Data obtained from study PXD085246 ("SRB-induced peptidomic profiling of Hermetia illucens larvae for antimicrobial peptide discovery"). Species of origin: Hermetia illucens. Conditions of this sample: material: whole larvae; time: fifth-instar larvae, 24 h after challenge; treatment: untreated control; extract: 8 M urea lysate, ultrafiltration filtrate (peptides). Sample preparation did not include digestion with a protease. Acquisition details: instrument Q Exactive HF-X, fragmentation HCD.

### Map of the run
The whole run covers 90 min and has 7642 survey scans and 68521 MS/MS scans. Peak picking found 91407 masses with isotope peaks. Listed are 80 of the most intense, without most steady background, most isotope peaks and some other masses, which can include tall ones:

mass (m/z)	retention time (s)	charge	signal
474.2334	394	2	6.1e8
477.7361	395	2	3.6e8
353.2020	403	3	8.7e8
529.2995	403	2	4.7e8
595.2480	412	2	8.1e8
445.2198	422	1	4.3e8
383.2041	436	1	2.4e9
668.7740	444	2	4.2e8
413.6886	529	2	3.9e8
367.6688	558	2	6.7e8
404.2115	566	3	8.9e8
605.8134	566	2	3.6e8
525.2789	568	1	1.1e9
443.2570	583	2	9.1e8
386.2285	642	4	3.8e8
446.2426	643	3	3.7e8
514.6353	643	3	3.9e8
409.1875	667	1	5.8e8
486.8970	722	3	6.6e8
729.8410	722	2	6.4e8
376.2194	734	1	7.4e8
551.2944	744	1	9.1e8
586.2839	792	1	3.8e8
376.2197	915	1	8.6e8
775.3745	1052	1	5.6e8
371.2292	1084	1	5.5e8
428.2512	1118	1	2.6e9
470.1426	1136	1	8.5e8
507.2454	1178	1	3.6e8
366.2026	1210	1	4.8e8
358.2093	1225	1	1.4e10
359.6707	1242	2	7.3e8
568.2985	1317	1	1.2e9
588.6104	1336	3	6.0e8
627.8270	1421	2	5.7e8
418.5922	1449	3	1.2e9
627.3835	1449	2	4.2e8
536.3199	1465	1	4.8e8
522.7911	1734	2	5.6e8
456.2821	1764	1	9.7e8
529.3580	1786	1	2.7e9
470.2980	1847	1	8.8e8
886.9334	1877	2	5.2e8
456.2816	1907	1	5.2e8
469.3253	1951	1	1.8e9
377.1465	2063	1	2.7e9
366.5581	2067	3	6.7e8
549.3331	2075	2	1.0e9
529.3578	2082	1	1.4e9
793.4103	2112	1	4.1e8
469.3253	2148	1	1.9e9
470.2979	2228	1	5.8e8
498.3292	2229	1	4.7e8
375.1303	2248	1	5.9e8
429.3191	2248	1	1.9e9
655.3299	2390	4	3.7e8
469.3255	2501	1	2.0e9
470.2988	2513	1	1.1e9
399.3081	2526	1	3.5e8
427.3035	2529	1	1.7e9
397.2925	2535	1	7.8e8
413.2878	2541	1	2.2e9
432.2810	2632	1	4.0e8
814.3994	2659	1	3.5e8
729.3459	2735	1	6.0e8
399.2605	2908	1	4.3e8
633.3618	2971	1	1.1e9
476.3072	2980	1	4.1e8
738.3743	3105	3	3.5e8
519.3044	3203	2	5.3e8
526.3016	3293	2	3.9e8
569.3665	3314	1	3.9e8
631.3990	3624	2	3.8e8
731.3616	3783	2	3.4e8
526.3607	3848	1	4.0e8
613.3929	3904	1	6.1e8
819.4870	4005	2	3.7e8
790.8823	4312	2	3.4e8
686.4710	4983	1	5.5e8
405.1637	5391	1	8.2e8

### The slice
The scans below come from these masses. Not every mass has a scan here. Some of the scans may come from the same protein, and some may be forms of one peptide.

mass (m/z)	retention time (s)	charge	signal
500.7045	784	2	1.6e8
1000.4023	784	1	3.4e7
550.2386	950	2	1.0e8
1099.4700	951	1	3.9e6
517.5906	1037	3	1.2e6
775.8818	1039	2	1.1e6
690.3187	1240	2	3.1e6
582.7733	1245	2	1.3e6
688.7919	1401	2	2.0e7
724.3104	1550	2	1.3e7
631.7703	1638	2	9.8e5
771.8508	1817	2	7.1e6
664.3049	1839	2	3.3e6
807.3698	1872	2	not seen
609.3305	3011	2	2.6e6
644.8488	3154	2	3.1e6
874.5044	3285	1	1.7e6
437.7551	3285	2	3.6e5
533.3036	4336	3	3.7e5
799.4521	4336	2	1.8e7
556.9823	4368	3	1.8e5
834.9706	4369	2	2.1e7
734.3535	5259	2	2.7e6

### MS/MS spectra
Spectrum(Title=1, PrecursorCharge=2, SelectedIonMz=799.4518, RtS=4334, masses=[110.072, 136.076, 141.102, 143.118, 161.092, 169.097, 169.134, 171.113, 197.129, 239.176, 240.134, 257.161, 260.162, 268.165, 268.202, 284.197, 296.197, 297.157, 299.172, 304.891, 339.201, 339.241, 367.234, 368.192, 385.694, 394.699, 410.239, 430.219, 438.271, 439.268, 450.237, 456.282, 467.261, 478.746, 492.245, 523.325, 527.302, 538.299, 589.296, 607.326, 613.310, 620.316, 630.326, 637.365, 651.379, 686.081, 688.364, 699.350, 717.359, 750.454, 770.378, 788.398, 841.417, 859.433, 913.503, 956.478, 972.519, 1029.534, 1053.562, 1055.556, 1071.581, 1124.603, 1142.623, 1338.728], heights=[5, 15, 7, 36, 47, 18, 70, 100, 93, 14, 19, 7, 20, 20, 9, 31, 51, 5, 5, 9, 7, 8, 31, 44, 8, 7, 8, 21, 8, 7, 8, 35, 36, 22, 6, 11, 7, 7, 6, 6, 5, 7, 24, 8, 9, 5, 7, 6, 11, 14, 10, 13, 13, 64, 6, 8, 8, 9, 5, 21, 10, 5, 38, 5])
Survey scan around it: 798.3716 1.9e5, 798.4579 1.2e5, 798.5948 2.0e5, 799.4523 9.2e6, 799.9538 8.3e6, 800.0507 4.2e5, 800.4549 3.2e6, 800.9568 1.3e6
Candidates:
#1 GLLPAAQVYSAAPVVAA	near certain
From: Cuticle protein (HERILL_LOCUS7065, A0A7R8YT47)
Ions assigned: immonium Y 136.076; a2 143.118; y2 161.092; b2 171.113; internal-PAA 240.134; y3 260.162; internal-APV 268.165; b3 284.197; internal-PVV 296.197; internal-AQV 299.172; internal-AAPV 339.201; internal-APVV 367.234; internal-PAAQ 368.192; y5 456.282; internal-PAAQV 467.261; b6 523.325; internal-PAAQVY 630.326; b7 651.379; b8 750.454; b9 913.503; b11-H2O 1053.562; b11 1071.581; b12-H2O 1124.603; b12 1142.623; b14 1338.728

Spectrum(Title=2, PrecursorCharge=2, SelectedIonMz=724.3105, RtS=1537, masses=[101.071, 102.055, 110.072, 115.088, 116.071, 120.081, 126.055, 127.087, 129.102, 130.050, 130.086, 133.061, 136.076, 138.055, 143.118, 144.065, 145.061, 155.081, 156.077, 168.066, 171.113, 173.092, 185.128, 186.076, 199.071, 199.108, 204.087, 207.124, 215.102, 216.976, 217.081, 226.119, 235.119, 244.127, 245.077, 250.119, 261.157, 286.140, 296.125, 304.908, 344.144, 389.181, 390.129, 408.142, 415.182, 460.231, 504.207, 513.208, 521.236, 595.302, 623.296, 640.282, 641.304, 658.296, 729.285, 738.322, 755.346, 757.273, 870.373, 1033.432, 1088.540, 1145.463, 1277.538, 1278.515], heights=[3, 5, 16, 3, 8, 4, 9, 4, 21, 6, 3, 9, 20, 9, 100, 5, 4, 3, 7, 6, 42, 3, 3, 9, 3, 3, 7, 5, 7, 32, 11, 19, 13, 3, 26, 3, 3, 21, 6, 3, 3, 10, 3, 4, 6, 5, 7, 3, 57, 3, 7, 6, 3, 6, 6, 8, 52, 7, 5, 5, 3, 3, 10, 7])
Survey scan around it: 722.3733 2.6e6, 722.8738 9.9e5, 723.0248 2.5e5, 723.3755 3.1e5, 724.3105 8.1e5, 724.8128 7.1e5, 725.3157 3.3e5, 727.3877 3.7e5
Candidates:
#1 AVDEYDPHPQYN	near certain
From: Cuticle protein (HERILL_LOCUS7065, A0A7R8YT47)
Ions assigned: immonium Q 101.071; immonium E 102.055; immonium H 110.072; y1 133.061; immonium Y 136.076; a2 143.118; b2 171.113; internal-PH-CO 207.124; internal-VD 215.102; internal-DE-CO 217.081; internal-PQ 226.119; internal-PH 235.119; internal-DE 245.077; b3 286.140; y2 296.125; internal-VDE 344.144; internal-PQY 389.181; internal-DEY-H2O 390.129; internal-DEY 408.142; b4 415.182; internal-PHPQ 460.231; y4-NH3 504.207; internal-YDPH 513.208; y4 521.236; internal-PHPQY 623.296; y5 658.296; y6-NH3 738.322; y6 755.346; y7 870.373; y8 1033.432; y9-NH3 1145.463

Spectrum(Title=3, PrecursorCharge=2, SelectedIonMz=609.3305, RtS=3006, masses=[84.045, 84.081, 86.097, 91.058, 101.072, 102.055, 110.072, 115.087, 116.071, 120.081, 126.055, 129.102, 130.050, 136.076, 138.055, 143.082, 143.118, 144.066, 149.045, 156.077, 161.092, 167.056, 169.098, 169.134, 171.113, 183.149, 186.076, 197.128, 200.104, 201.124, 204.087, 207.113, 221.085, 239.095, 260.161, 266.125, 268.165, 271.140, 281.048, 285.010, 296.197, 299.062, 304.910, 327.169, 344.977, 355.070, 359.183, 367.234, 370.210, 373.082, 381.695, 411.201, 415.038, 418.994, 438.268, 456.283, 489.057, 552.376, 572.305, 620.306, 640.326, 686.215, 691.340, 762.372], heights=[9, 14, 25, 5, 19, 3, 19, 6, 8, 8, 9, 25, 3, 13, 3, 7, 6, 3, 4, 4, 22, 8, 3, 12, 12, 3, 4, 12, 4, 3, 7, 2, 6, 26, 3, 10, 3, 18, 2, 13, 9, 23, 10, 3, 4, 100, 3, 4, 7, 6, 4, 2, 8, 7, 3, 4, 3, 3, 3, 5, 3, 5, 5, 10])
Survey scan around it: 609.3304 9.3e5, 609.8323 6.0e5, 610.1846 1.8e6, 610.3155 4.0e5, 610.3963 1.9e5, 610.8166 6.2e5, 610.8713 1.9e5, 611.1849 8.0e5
Relative to scan 1, the neutral mass is about 380.24 Da lighter. Shared peaks include scan 1's y2, y3 and y5. Moved by the same mass: that scan's b6 to 143.082 (b2 here), b7 to 271.140 (b3 here), b8 to 370.210 (b4 here), b11 to 691.340 (b7 here).
Candidates:
#1 AAQVYSAAPVVAA	near certain
From: Cuticle protein (HERILL_LOCUS7065, A0A7R8YT47)
Ions assigned: immonium Q-NH3 84.045; immonium Q 101.072; a2 115.087; immonium Y 136.076; b2 143.082; y2 161.092; y3 260.161; b3 271.140; b4 370.210; y5 456.283; b6 620.306; b7 691.340

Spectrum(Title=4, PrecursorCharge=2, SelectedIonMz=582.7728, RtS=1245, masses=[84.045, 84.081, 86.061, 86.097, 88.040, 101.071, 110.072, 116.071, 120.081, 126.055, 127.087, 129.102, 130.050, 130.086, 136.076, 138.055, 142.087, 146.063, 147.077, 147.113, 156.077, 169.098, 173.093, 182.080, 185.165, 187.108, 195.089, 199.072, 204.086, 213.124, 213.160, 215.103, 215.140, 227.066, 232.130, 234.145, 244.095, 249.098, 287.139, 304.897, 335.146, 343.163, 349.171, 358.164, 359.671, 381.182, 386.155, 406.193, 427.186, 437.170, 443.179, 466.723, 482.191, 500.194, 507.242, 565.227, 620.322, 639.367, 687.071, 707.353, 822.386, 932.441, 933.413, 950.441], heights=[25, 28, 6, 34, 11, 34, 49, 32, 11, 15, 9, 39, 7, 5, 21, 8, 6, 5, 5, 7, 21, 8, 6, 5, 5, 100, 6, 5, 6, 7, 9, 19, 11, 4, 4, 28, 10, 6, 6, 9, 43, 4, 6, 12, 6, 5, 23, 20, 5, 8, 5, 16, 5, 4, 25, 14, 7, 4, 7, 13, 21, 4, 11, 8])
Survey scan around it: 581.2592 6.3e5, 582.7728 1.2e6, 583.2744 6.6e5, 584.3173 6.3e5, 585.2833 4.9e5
Candidates:
#1 DVQDSLTGDSK	near certain
From: Cuticle protein (HERILL_LOCUS7065, A0A7R8YT47)
Ions assigned: immonium Q-NH3 84.045; immonium K-NH3 84.081; immonium L/I 86.097; a1 88.040; immonium Q 101.071; y1-H2O 129.102; y1-NH3 130.086; y1 147.113; a2 187.108; b2 215.103; y2 234.145; b3 343.163; y3 349.171; y4 406.193; y9-H2O^2 466.723; y5 507.242; y6 620.322; y7 707.353; y8 822.386; y9-H2O 932.441; y9-NH3 933.413; y9 950.441

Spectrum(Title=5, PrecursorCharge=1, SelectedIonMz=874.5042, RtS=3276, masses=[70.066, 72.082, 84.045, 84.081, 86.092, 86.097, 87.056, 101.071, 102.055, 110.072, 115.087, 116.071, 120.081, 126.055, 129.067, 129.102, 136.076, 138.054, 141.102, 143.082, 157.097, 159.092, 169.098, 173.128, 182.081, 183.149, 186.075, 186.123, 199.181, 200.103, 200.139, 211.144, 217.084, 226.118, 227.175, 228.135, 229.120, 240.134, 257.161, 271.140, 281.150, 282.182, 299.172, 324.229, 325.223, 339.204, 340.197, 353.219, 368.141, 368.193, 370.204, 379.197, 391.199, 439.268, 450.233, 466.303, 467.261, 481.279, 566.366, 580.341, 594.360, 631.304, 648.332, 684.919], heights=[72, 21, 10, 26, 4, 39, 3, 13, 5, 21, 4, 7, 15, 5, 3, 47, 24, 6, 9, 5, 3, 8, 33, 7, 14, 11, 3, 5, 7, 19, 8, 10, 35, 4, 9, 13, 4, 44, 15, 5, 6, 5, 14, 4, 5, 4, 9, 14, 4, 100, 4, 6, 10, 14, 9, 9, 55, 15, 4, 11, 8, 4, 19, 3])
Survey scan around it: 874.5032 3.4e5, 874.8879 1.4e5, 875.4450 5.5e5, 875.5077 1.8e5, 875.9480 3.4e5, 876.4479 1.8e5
Candidates:
#1 LLPAAQVY	very likely
From: Cuticle protein (HERILL_LOCUS7065, A0A7R8YT47)
Ions assigned: immonium P 70.066; immonium V 72.082; immonium Q-NH3 84.045; immonium L/I 86.097; immonium Q 101.071; immonium Y 136.076; y1 182.081; a2 199.181; b2 227.175; internal-PAA 240.134; internal-AAQ 271.140; y2 281.150; internal-LPA 282.182; internal-AQV 299.172; b3 324.229; internal-LPAA 353.219; internal-PAAQ 368.193; y3-H2O 391.199; b5 466.303; internal-PAAQV 467.261; a6 566.366; b6 594.360; y6-NH3 631.304; y6 648.332

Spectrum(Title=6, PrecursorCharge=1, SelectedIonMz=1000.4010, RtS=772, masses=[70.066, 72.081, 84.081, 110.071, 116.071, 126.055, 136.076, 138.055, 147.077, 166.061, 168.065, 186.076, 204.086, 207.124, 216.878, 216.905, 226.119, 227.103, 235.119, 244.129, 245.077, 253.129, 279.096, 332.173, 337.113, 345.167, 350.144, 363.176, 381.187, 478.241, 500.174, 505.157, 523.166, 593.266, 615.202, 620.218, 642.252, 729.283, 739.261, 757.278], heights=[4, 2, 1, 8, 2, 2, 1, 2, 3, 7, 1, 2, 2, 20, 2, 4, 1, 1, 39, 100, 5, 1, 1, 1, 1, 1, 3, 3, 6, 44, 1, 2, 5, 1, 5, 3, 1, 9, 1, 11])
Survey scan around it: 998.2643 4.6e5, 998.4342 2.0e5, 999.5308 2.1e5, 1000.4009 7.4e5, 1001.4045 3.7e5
Candidates:
#1 DEYDPHPQ	near certain
From: Cuticle protein (HERILL_LOCUS7065, A0A7R8YT47)
Ions assigned: immonium P 70.066; immonium H 110.071; immonium Y 136.076; y1 147.077; internal-PH-CO 207.124; y2-H2O 226.119; internal-PH 235.119; y2 244.129; b2 245.077; internal-YD 279.096; internal-PHP 332.173; internal-DPH 350.144; y3-H2O 363.176; y3 381.187; y4 478.241; b4-H2O 505.157; b4 523.166; y5 593.266; b5 620.218; a6 729.283; b6-H2O 739.261; b6 757.278

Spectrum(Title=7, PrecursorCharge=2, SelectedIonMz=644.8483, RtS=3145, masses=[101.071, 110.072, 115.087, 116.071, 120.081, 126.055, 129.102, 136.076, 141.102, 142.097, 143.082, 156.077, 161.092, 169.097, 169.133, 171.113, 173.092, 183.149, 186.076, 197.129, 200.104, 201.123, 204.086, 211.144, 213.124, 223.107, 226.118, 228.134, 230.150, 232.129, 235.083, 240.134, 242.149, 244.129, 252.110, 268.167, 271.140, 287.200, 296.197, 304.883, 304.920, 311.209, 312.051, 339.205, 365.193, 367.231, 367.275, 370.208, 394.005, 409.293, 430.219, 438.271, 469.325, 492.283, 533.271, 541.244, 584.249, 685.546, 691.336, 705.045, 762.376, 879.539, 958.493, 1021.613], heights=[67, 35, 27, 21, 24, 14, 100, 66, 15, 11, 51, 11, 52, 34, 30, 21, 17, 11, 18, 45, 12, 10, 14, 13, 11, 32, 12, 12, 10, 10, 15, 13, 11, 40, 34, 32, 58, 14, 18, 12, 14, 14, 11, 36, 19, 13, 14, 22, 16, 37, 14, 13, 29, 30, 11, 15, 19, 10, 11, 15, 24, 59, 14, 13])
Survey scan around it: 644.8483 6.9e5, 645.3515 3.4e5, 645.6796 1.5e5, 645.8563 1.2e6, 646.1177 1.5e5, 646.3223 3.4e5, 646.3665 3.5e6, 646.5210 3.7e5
Relative to scan 3, this peptide measures about 71.04 Da heavier. Recurring here: that scan's b2, b3, b4, b7 and y2.
Candidates:
#1 AAQVYSAAPVVAAA	near certain
From: Cuticle protein (HERILL_LOCUS7065, A0A7R8YT47)
Ions assigned: immonium Q 101.071; a2 115.087; immonium Y 136.076; b2 143.082; y2 161.092; y3 232.129; internal-AAP 240.134; internal-VAA 242.149; internal-APV 268.167; b3 271.140; internal-PVV 296.197; internal-AAPV 339.205; internal-APVV 367.231; b4 370.208; internal-PVVAA 438.271; b5 533.271; b7 691.336; b8 762.376; b10 958.493

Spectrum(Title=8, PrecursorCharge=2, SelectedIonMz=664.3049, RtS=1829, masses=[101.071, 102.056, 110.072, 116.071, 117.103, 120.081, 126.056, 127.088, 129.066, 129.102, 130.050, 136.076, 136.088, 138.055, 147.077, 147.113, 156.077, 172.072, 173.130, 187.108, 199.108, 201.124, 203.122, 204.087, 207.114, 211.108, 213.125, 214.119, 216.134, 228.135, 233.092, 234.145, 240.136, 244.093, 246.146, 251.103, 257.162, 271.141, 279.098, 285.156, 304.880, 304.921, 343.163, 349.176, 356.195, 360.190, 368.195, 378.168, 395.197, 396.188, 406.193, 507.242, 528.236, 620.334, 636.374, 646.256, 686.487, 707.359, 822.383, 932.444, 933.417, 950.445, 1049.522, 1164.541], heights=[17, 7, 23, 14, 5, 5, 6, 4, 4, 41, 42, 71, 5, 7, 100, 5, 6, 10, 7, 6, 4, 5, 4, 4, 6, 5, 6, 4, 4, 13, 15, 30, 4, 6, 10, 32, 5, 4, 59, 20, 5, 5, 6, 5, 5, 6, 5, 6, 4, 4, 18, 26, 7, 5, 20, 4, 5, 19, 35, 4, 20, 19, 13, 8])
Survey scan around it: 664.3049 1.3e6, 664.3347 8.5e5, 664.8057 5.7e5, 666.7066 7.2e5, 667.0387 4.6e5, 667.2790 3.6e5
Against scan 4, this peptide measures about 163.06 Da heavier. Recurring here: scan 4's y2, y3, y4, y5, y6, y7, y8 and y9. Shifted by that mass: scan 4's b2 to 378.168 (b3 here).
Candidates:
#1 YDVQDSLTGDSK	near certain
From: Cuticle protein (HERILL_LOCUS7065, A0A7R8YT47)
Ions assigned: immonium Q 101.071; y1-H2O 129.102; immonium Y 136.076; y1 147.113; internal-SL-CO 173.130; internal-SL 201.124; y2-H2O 216.134; internal-VQ 228.135; y2 234.145; internal-QD 244.093; a2 251.103; b2 279.098; internal-DVQ 343.163; y3 349.176; b3 378.168; y4 406.193; y5 507.242; y6 620.334; y7 707.359; y8 822.383; y9-H2O 932.444; y9-NH3 933.417; y9 950.445; y10 1049.522; y11 1164.541

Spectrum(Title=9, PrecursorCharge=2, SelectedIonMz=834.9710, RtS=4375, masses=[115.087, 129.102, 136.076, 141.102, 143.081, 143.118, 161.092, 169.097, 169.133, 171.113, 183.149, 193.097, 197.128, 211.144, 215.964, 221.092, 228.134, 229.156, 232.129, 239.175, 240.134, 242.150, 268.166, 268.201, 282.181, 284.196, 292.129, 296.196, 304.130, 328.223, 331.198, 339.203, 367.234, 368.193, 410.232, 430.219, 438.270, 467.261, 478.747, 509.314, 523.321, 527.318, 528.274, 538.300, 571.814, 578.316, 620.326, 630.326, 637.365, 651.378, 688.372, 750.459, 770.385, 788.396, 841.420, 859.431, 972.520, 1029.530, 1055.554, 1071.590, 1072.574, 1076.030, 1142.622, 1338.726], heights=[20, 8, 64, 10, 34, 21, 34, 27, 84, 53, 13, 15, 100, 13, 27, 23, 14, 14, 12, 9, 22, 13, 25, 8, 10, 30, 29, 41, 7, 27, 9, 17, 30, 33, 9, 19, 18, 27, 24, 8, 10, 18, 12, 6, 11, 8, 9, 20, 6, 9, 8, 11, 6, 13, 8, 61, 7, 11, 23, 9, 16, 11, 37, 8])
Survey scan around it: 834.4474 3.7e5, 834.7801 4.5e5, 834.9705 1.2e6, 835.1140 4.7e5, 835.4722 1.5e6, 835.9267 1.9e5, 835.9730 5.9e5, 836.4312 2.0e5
Relative to scan 1, the neutral mass is about 71.04 Da heavier. Shared peaks include that scan's b3, b6, b7, b8, b11, b12, b14 and y2. Moved by the same mass: that scan's y3 to 331.198 (y4 here), y5 to 527.318 (y6 here).
Candidates:
#1 GLLPAAQVYSAAPVVAAA	near certain
From: Cuticle protein (HERILL_LOCUS7065, A0A7R8YT47)
Ions assigned: immonium Y 136.076; y2-H2O 143.081; a2 143.118; y2 161.092; b2 171.113; y3 232.129; internal-PAA 240.134; internal-VAA 242.150; internal-APV 268.166; internal-LPA 282.181; b3 284.196; internal-PVV 296.196; y4 331.198; internal-AAPV 339.203; internal-APVV 367.234; internal-PAAQ 368.193; internal-PVVAA 438.270; internal-PAAQV 467.261; b6 523.321; y6 527.318; internal-PAAQVY 630.326; b7 651.378; b8 750.459; b11 1071.590; b12 1142.622; b14 1338.726

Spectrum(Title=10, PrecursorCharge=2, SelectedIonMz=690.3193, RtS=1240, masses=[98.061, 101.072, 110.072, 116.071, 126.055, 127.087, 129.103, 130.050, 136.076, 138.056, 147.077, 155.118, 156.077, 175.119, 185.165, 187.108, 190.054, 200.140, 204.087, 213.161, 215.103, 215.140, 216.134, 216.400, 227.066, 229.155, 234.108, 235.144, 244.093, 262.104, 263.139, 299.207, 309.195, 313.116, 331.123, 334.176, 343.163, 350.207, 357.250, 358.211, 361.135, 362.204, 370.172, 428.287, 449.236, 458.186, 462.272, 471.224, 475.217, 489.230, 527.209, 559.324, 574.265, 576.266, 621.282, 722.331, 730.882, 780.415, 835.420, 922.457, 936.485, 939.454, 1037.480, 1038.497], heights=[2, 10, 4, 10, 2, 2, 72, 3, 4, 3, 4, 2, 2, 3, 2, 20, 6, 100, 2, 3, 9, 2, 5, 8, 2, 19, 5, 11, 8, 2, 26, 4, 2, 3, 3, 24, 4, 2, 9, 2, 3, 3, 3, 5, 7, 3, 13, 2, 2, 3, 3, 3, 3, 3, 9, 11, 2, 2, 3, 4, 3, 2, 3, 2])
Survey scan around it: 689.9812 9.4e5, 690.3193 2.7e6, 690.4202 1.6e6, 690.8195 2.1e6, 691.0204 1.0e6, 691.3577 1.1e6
Relative to scan 4, the neutral mass is about 215.09 Da heavier. Recurring here: scan 4's b2 and b3. Shifted by that mass: that scan's y1 to 362.204 (y3 here), y2 to 449.236 (y4 here), y4 to 621.282 (y6 here), y5 to 722.331 (y7 here), y6 to 835.420 (y8 here).
Candidates:
#1 DVQDSLTGDSKSQ	near certain
From: Cuticle protein (HERILL_LOCUS7065, A0A7R8YT47)
Ions assigned: immonium Q 101.072; y1-NH3 130.050; y1 147.077; a2 187.108; b2 215.103; y2 234.108; b3 343.163; y3 362.204; y4 449.236; b4 458.186; b5-H2O 527.209; y11-H2O^2 574.265; y6 621.282; y7 722.331; y8 835.420; y9 922.457; y10 1037.480

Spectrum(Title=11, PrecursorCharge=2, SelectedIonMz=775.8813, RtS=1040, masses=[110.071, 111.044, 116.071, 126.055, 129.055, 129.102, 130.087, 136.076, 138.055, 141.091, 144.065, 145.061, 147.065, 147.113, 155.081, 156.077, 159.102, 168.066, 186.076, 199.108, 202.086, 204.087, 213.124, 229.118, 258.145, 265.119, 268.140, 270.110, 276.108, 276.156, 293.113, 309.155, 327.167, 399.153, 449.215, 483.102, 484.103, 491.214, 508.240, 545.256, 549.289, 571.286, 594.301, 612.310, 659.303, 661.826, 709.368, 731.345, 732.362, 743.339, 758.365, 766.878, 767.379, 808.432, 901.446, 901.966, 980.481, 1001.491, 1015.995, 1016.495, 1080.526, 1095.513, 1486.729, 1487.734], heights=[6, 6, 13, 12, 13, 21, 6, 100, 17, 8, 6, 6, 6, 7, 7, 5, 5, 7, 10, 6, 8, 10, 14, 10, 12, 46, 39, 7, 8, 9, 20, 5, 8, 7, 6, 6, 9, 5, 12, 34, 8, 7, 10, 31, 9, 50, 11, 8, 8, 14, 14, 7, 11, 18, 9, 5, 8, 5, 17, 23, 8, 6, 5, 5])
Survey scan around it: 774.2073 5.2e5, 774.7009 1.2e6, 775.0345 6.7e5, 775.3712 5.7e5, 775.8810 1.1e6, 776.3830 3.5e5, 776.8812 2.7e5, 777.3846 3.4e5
Candidates:
#1 VEARDGDVVRGQYS	very likely
From: Cuticle protein (HERILL_LOCUS7065, A0A7R8YT47)
Ions assigned: immonium Y 136.076; b2 229.118; b10^2 549.289; b5 571.286; y12^2 661.826; y6 709.368; b7 743.339; precursor-H2O^2 766.878; precursor-NH3^2 767.379; y7 808.432; y9 980.481; b10-NH3 1080.526; y10 1095.513
Probable co-eluting peptide: YEGGDGTVREEKGSVVNPGDEK (3+, m/z 774.70): y1 147.113; y2 276.156; b2 293.113; y5 545.256; y6 659.303; y7 758.365; y10 1001.491

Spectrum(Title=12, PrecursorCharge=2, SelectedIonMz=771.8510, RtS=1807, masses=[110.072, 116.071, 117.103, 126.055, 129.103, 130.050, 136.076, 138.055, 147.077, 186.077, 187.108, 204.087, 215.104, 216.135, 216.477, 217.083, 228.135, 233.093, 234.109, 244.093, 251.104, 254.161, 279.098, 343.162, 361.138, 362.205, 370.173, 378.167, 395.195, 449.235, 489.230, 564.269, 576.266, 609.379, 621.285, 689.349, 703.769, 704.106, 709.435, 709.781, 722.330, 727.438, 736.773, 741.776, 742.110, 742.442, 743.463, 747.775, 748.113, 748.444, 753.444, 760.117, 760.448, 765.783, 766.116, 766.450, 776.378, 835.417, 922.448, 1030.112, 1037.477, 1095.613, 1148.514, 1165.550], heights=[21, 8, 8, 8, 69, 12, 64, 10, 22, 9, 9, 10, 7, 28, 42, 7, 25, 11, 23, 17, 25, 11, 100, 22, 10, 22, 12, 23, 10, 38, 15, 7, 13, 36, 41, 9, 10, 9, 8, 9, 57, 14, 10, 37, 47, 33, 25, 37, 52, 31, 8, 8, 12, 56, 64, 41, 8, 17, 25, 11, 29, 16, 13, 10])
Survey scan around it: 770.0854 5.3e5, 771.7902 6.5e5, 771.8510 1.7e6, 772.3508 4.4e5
Relative to scan 10, the neutral mass is about 163.06 Da heavier. Recurring here: scan 10's y2, y3, y4, y6, y7, y8, y9 and y10. Shifted by that mass: scan 10's b2 to 378.167 (b3 here).
Candidates:
#1 YDVQDSLTGDSKSQ	near certain
From: Cuticle protein (HERILL_LOCUS7065, A0A7R8YT47)
Ions assigned: y1-NH3 130.050; immonium Y 136.076; y1 147.077; y2-NH3 217.083; y2 234.109; a2 251.104; b2 279.098; internal-DVQ 343.162; internal-TGDS 361.138; y3 362.205; b3 378.167; y4 449.235; y5 564.269; y6 621.285; y7 722.330; y8 835.417; y9 922.448; y10 1037.477; y11-NH3 1148.514

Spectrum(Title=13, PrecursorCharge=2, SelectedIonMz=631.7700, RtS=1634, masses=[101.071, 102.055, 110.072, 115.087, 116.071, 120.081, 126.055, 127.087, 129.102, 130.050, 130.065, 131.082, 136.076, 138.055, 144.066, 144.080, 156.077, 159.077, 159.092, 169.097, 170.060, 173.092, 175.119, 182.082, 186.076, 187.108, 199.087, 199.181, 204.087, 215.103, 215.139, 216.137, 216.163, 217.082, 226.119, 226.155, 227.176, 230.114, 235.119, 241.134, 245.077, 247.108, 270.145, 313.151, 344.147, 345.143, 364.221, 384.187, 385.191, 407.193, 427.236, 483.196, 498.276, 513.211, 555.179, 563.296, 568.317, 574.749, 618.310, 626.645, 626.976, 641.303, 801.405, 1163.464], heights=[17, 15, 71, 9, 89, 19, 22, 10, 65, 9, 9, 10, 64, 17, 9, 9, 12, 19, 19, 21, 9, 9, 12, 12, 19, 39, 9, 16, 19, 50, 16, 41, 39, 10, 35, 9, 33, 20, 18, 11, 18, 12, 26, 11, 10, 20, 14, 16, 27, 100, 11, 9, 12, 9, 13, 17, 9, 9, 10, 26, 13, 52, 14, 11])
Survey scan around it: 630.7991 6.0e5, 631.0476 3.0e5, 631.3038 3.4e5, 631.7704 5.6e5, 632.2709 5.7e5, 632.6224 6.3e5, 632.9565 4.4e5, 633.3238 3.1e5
Candidates:
#1 VDEYDPHPQY	near certain
From: Cuticle protein (HERILL_LOCUS7065, A0A7R8YT47)
Ions assigned: immonium Q 101.071; immonium E 102.055; immonium H 110.072; immonium Y 136.076; y1 182.082; a2 187.108; b2 215.103; b3 344.147; y3 407.193; internal-YDPH 513.211; y5 641.303; y9 1163.464

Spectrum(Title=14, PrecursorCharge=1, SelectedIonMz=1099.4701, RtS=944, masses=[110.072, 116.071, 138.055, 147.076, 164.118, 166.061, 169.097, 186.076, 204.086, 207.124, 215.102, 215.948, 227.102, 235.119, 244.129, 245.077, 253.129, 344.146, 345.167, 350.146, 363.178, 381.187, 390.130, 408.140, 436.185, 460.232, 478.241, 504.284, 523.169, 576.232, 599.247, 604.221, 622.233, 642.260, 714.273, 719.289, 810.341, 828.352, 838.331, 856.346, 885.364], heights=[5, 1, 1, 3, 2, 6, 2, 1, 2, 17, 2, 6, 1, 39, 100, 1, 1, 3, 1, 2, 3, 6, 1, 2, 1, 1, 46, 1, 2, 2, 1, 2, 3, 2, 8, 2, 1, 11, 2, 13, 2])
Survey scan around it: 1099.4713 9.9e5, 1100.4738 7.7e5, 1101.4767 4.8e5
Against scan 6, the neutral mass is about 99.07 Da heavier. Shared peaks include that scan's y1, y2, y3 and y4. Moved by the same mass: that scan's b2 to 344.146 (b3 here), b4 to 622.233 (b5 here), b5 to 719.289 (b6 here), b6 to 856.346 (b7 here).
Candidates:
#1 VDEYDPHPQ	near certain
From: Cuticle protein (HERILL_LOCUS7065, A0A7R8YT47)
Ions assigned: immonium H 110.072; y1 147.076; internal-PH-CO 207.124; b2 215.102; internal-PH 235.119; y2 244.129; internal-DE 245.077; b3 344.146; internal-DPH 350.146; y3-H2O 363.178; y3 381.187; internal-DEY-H2O 390.130; internal-DEY 408.140; y4-H2O 460.232; y4 478.241; internal-DEYD 523.169; b5-H2O 604.221; b5 622.233; b6 719.289; a7 828.352; b7-H2O 838.331; b7 856.346

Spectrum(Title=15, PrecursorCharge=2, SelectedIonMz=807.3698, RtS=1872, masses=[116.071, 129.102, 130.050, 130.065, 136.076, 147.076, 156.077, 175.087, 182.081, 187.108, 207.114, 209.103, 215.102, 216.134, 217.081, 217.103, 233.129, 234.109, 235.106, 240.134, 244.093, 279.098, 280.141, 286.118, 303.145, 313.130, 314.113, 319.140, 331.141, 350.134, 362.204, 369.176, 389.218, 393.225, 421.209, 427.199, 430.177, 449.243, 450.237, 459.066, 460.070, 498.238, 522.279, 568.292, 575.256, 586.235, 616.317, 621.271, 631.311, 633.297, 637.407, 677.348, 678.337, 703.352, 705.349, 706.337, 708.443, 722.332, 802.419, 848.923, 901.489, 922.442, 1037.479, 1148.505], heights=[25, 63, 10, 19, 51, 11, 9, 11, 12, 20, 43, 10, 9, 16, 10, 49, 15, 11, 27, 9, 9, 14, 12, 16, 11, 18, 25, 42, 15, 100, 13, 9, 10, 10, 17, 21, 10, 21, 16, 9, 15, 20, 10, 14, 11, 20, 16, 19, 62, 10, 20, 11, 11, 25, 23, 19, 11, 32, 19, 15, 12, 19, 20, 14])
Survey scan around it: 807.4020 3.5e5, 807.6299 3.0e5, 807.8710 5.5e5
Against scan 12, this peptide measures about 71.04 Da heavier. The peaks in common include that scan's y1, y2, y3, y7, y9 and y10. Moved by the same mass: that scan's b2 to 350.134 (b3 here).
Candidates:
#1 AYDVQDSLTGDSKSQ	near certain
From: Cuticle protein (HERILL_LOCUS7065, A0A7R8YT47)
Ions assigned: y1-NH3 130.050; immonium Y 136.076; y1 147.076; a2 207.114; y2-NH3 217.081; y2 234.109; b2 235.106; b3 350.134; y3 362.204; y7 722.332; y9 922.442; y10 1037.479; y11-NH3 1148.505

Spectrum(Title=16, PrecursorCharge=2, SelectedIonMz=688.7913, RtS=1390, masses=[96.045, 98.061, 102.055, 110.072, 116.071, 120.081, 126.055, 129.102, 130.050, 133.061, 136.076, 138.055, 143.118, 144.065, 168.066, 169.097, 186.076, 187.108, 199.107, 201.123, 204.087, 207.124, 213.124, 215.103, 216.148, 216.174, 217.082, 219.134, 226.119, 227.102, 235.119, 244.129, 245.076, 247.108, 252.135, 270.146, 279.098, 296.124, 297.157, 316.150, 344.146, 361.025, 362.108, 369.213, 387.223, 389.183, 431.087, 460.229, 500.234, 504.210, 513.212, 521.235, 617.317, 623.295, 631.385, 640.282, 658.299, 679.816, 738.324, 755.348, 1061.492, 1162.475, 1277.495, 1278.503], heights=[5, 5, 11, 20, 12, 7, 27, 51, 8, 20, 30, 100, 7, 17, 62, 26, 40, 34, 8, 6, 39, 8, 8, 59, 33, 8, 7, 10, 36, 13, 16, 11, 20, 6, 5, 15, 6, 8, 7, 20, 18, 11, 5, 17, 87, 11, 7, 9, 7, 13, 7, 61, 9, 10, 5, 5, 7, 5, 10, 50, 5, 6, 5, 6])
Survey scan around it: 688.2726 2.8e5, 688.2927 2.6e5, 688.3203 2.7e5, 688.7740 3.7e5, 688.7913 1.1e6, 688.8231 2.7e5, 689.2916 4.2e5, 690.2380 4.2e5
Compared with scan 2, the neutral mass is about 71.04 Da lighter. The peaks in common include scan 2's y1, y2, y4, y5 and y6. Moved by the same mass: that scan's b3 to 215.103 (b2 here), b4 to 344.146 (b3 here).
Candidates:
#1 VDEYDPHPQYN	near certain
From: Cuticle protein (HERILL_LOCUS7065, A0A7R8YT47)
Ions assigned: immonium E 102.055; immonium H 110.072; y1 133.061; immonium Y 136.076; a2 187.108; b2 215.103; y2-NH3 279.098; y2 296.124; a3 316.150; b3 344.146; internal-PQY 389.183; internal-PHPQ 460.229; y4-NH3 504.210; internal-YDPH 513.212; y4 521.235; internal-PHPQY 623.295; y5 658.299; y6-NH3 738.324; y6 755.348; y9 1162.475; y10 1277.495; y10 isotope 1278.503

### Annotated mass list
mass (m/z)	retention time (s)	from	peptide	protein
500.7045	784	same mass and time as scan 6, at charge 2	DEYDPHPQ	Cuticle protein (A0A7R8YT47)
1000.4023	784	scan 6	DEYDPHPQ	Cuticle protein (A0A7R8YT47)
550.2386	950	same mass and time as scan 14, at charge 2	VDEYDPHPQ	Cuticle protein (A0A7R8YT47)
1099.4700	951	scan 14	VDEYDPHPQ	Cuticle protein (A0A7R8YT47)
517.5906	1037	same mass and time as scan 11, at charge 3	VEARDGDVVRGQYS	Cuticle protein (A0A7R8YT47)
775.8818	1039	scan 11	VEARDGDVVRGQYS	Cuticle protein (A0A7R8YT47)
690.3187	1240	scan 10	DVQDSLTGDSKSQ	Cuticle protein (A0A7R8YT47)
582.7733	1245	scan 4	DVQDSLTGDSK	Cuticle protein (A0A7R8YT47)
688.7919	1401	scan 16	VDEYDPHPQYN	Cuticle protein (A0A7R8YT47)
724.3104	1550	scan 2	AVDEYDPHPQYN	Cuticle protein (A0A7R8YT47)
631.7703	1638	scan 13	VDEYDPHPQY	Cuticle protein (A0A7R8YT47)
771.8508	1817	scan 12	YDVQDSLTGDSKSQ	Cuticle protein (A0A7R8YT47)
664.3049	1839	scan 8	YDVQDSLTGDSK	Cuticle protein (A0A7R8YT47)
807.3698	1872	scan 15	AYDVQDSLTGDSKSQ	Cuticle protein (A0A7R8YT47)
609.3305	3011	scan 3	AAQVYSAAPVVAA	Cuticle protein (A0A7R8YT47)
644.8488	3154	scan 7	AAQVYSAAPVVAAA	Cuticle protein (A0A7R8YT47)
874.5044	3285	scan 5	LLPAAQVY	Cuticle protein (A0A7R8YT47)
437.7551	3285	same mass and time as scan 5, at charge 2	LLPAAQVY	Cuticle protein (A0A7R8YT47)
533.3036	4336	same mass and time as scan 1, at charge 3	GLLPAAQVYSAAPVVAA	Cuticle protein (A0A7R8YT47)
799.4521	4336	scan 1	GLLPAAQVYSAAPVVAA	Cuticle protein (A0A7R8YT47)
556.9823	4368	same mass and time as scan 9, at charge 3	GLLPAAQVYSAAPVVAAA	Cuticle protein (A0A7R8YT47)
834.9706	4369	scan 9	GLLPAAQVYSAAPVVAAA	Cuticle protein (A0A7R8YT47)
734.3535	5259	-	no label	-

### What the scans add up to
- Scans 1, 2, 3, 4, 5, 6, 7, 8, 9, 10, 11, 12, 13, 14, 15 and 16: 16 peptides of Cuticle protein (HERILL_LOCUS7065, A0A7R8YT47). These scans cover residues 39-56, 63-74 and 76-104 of its 259 residues.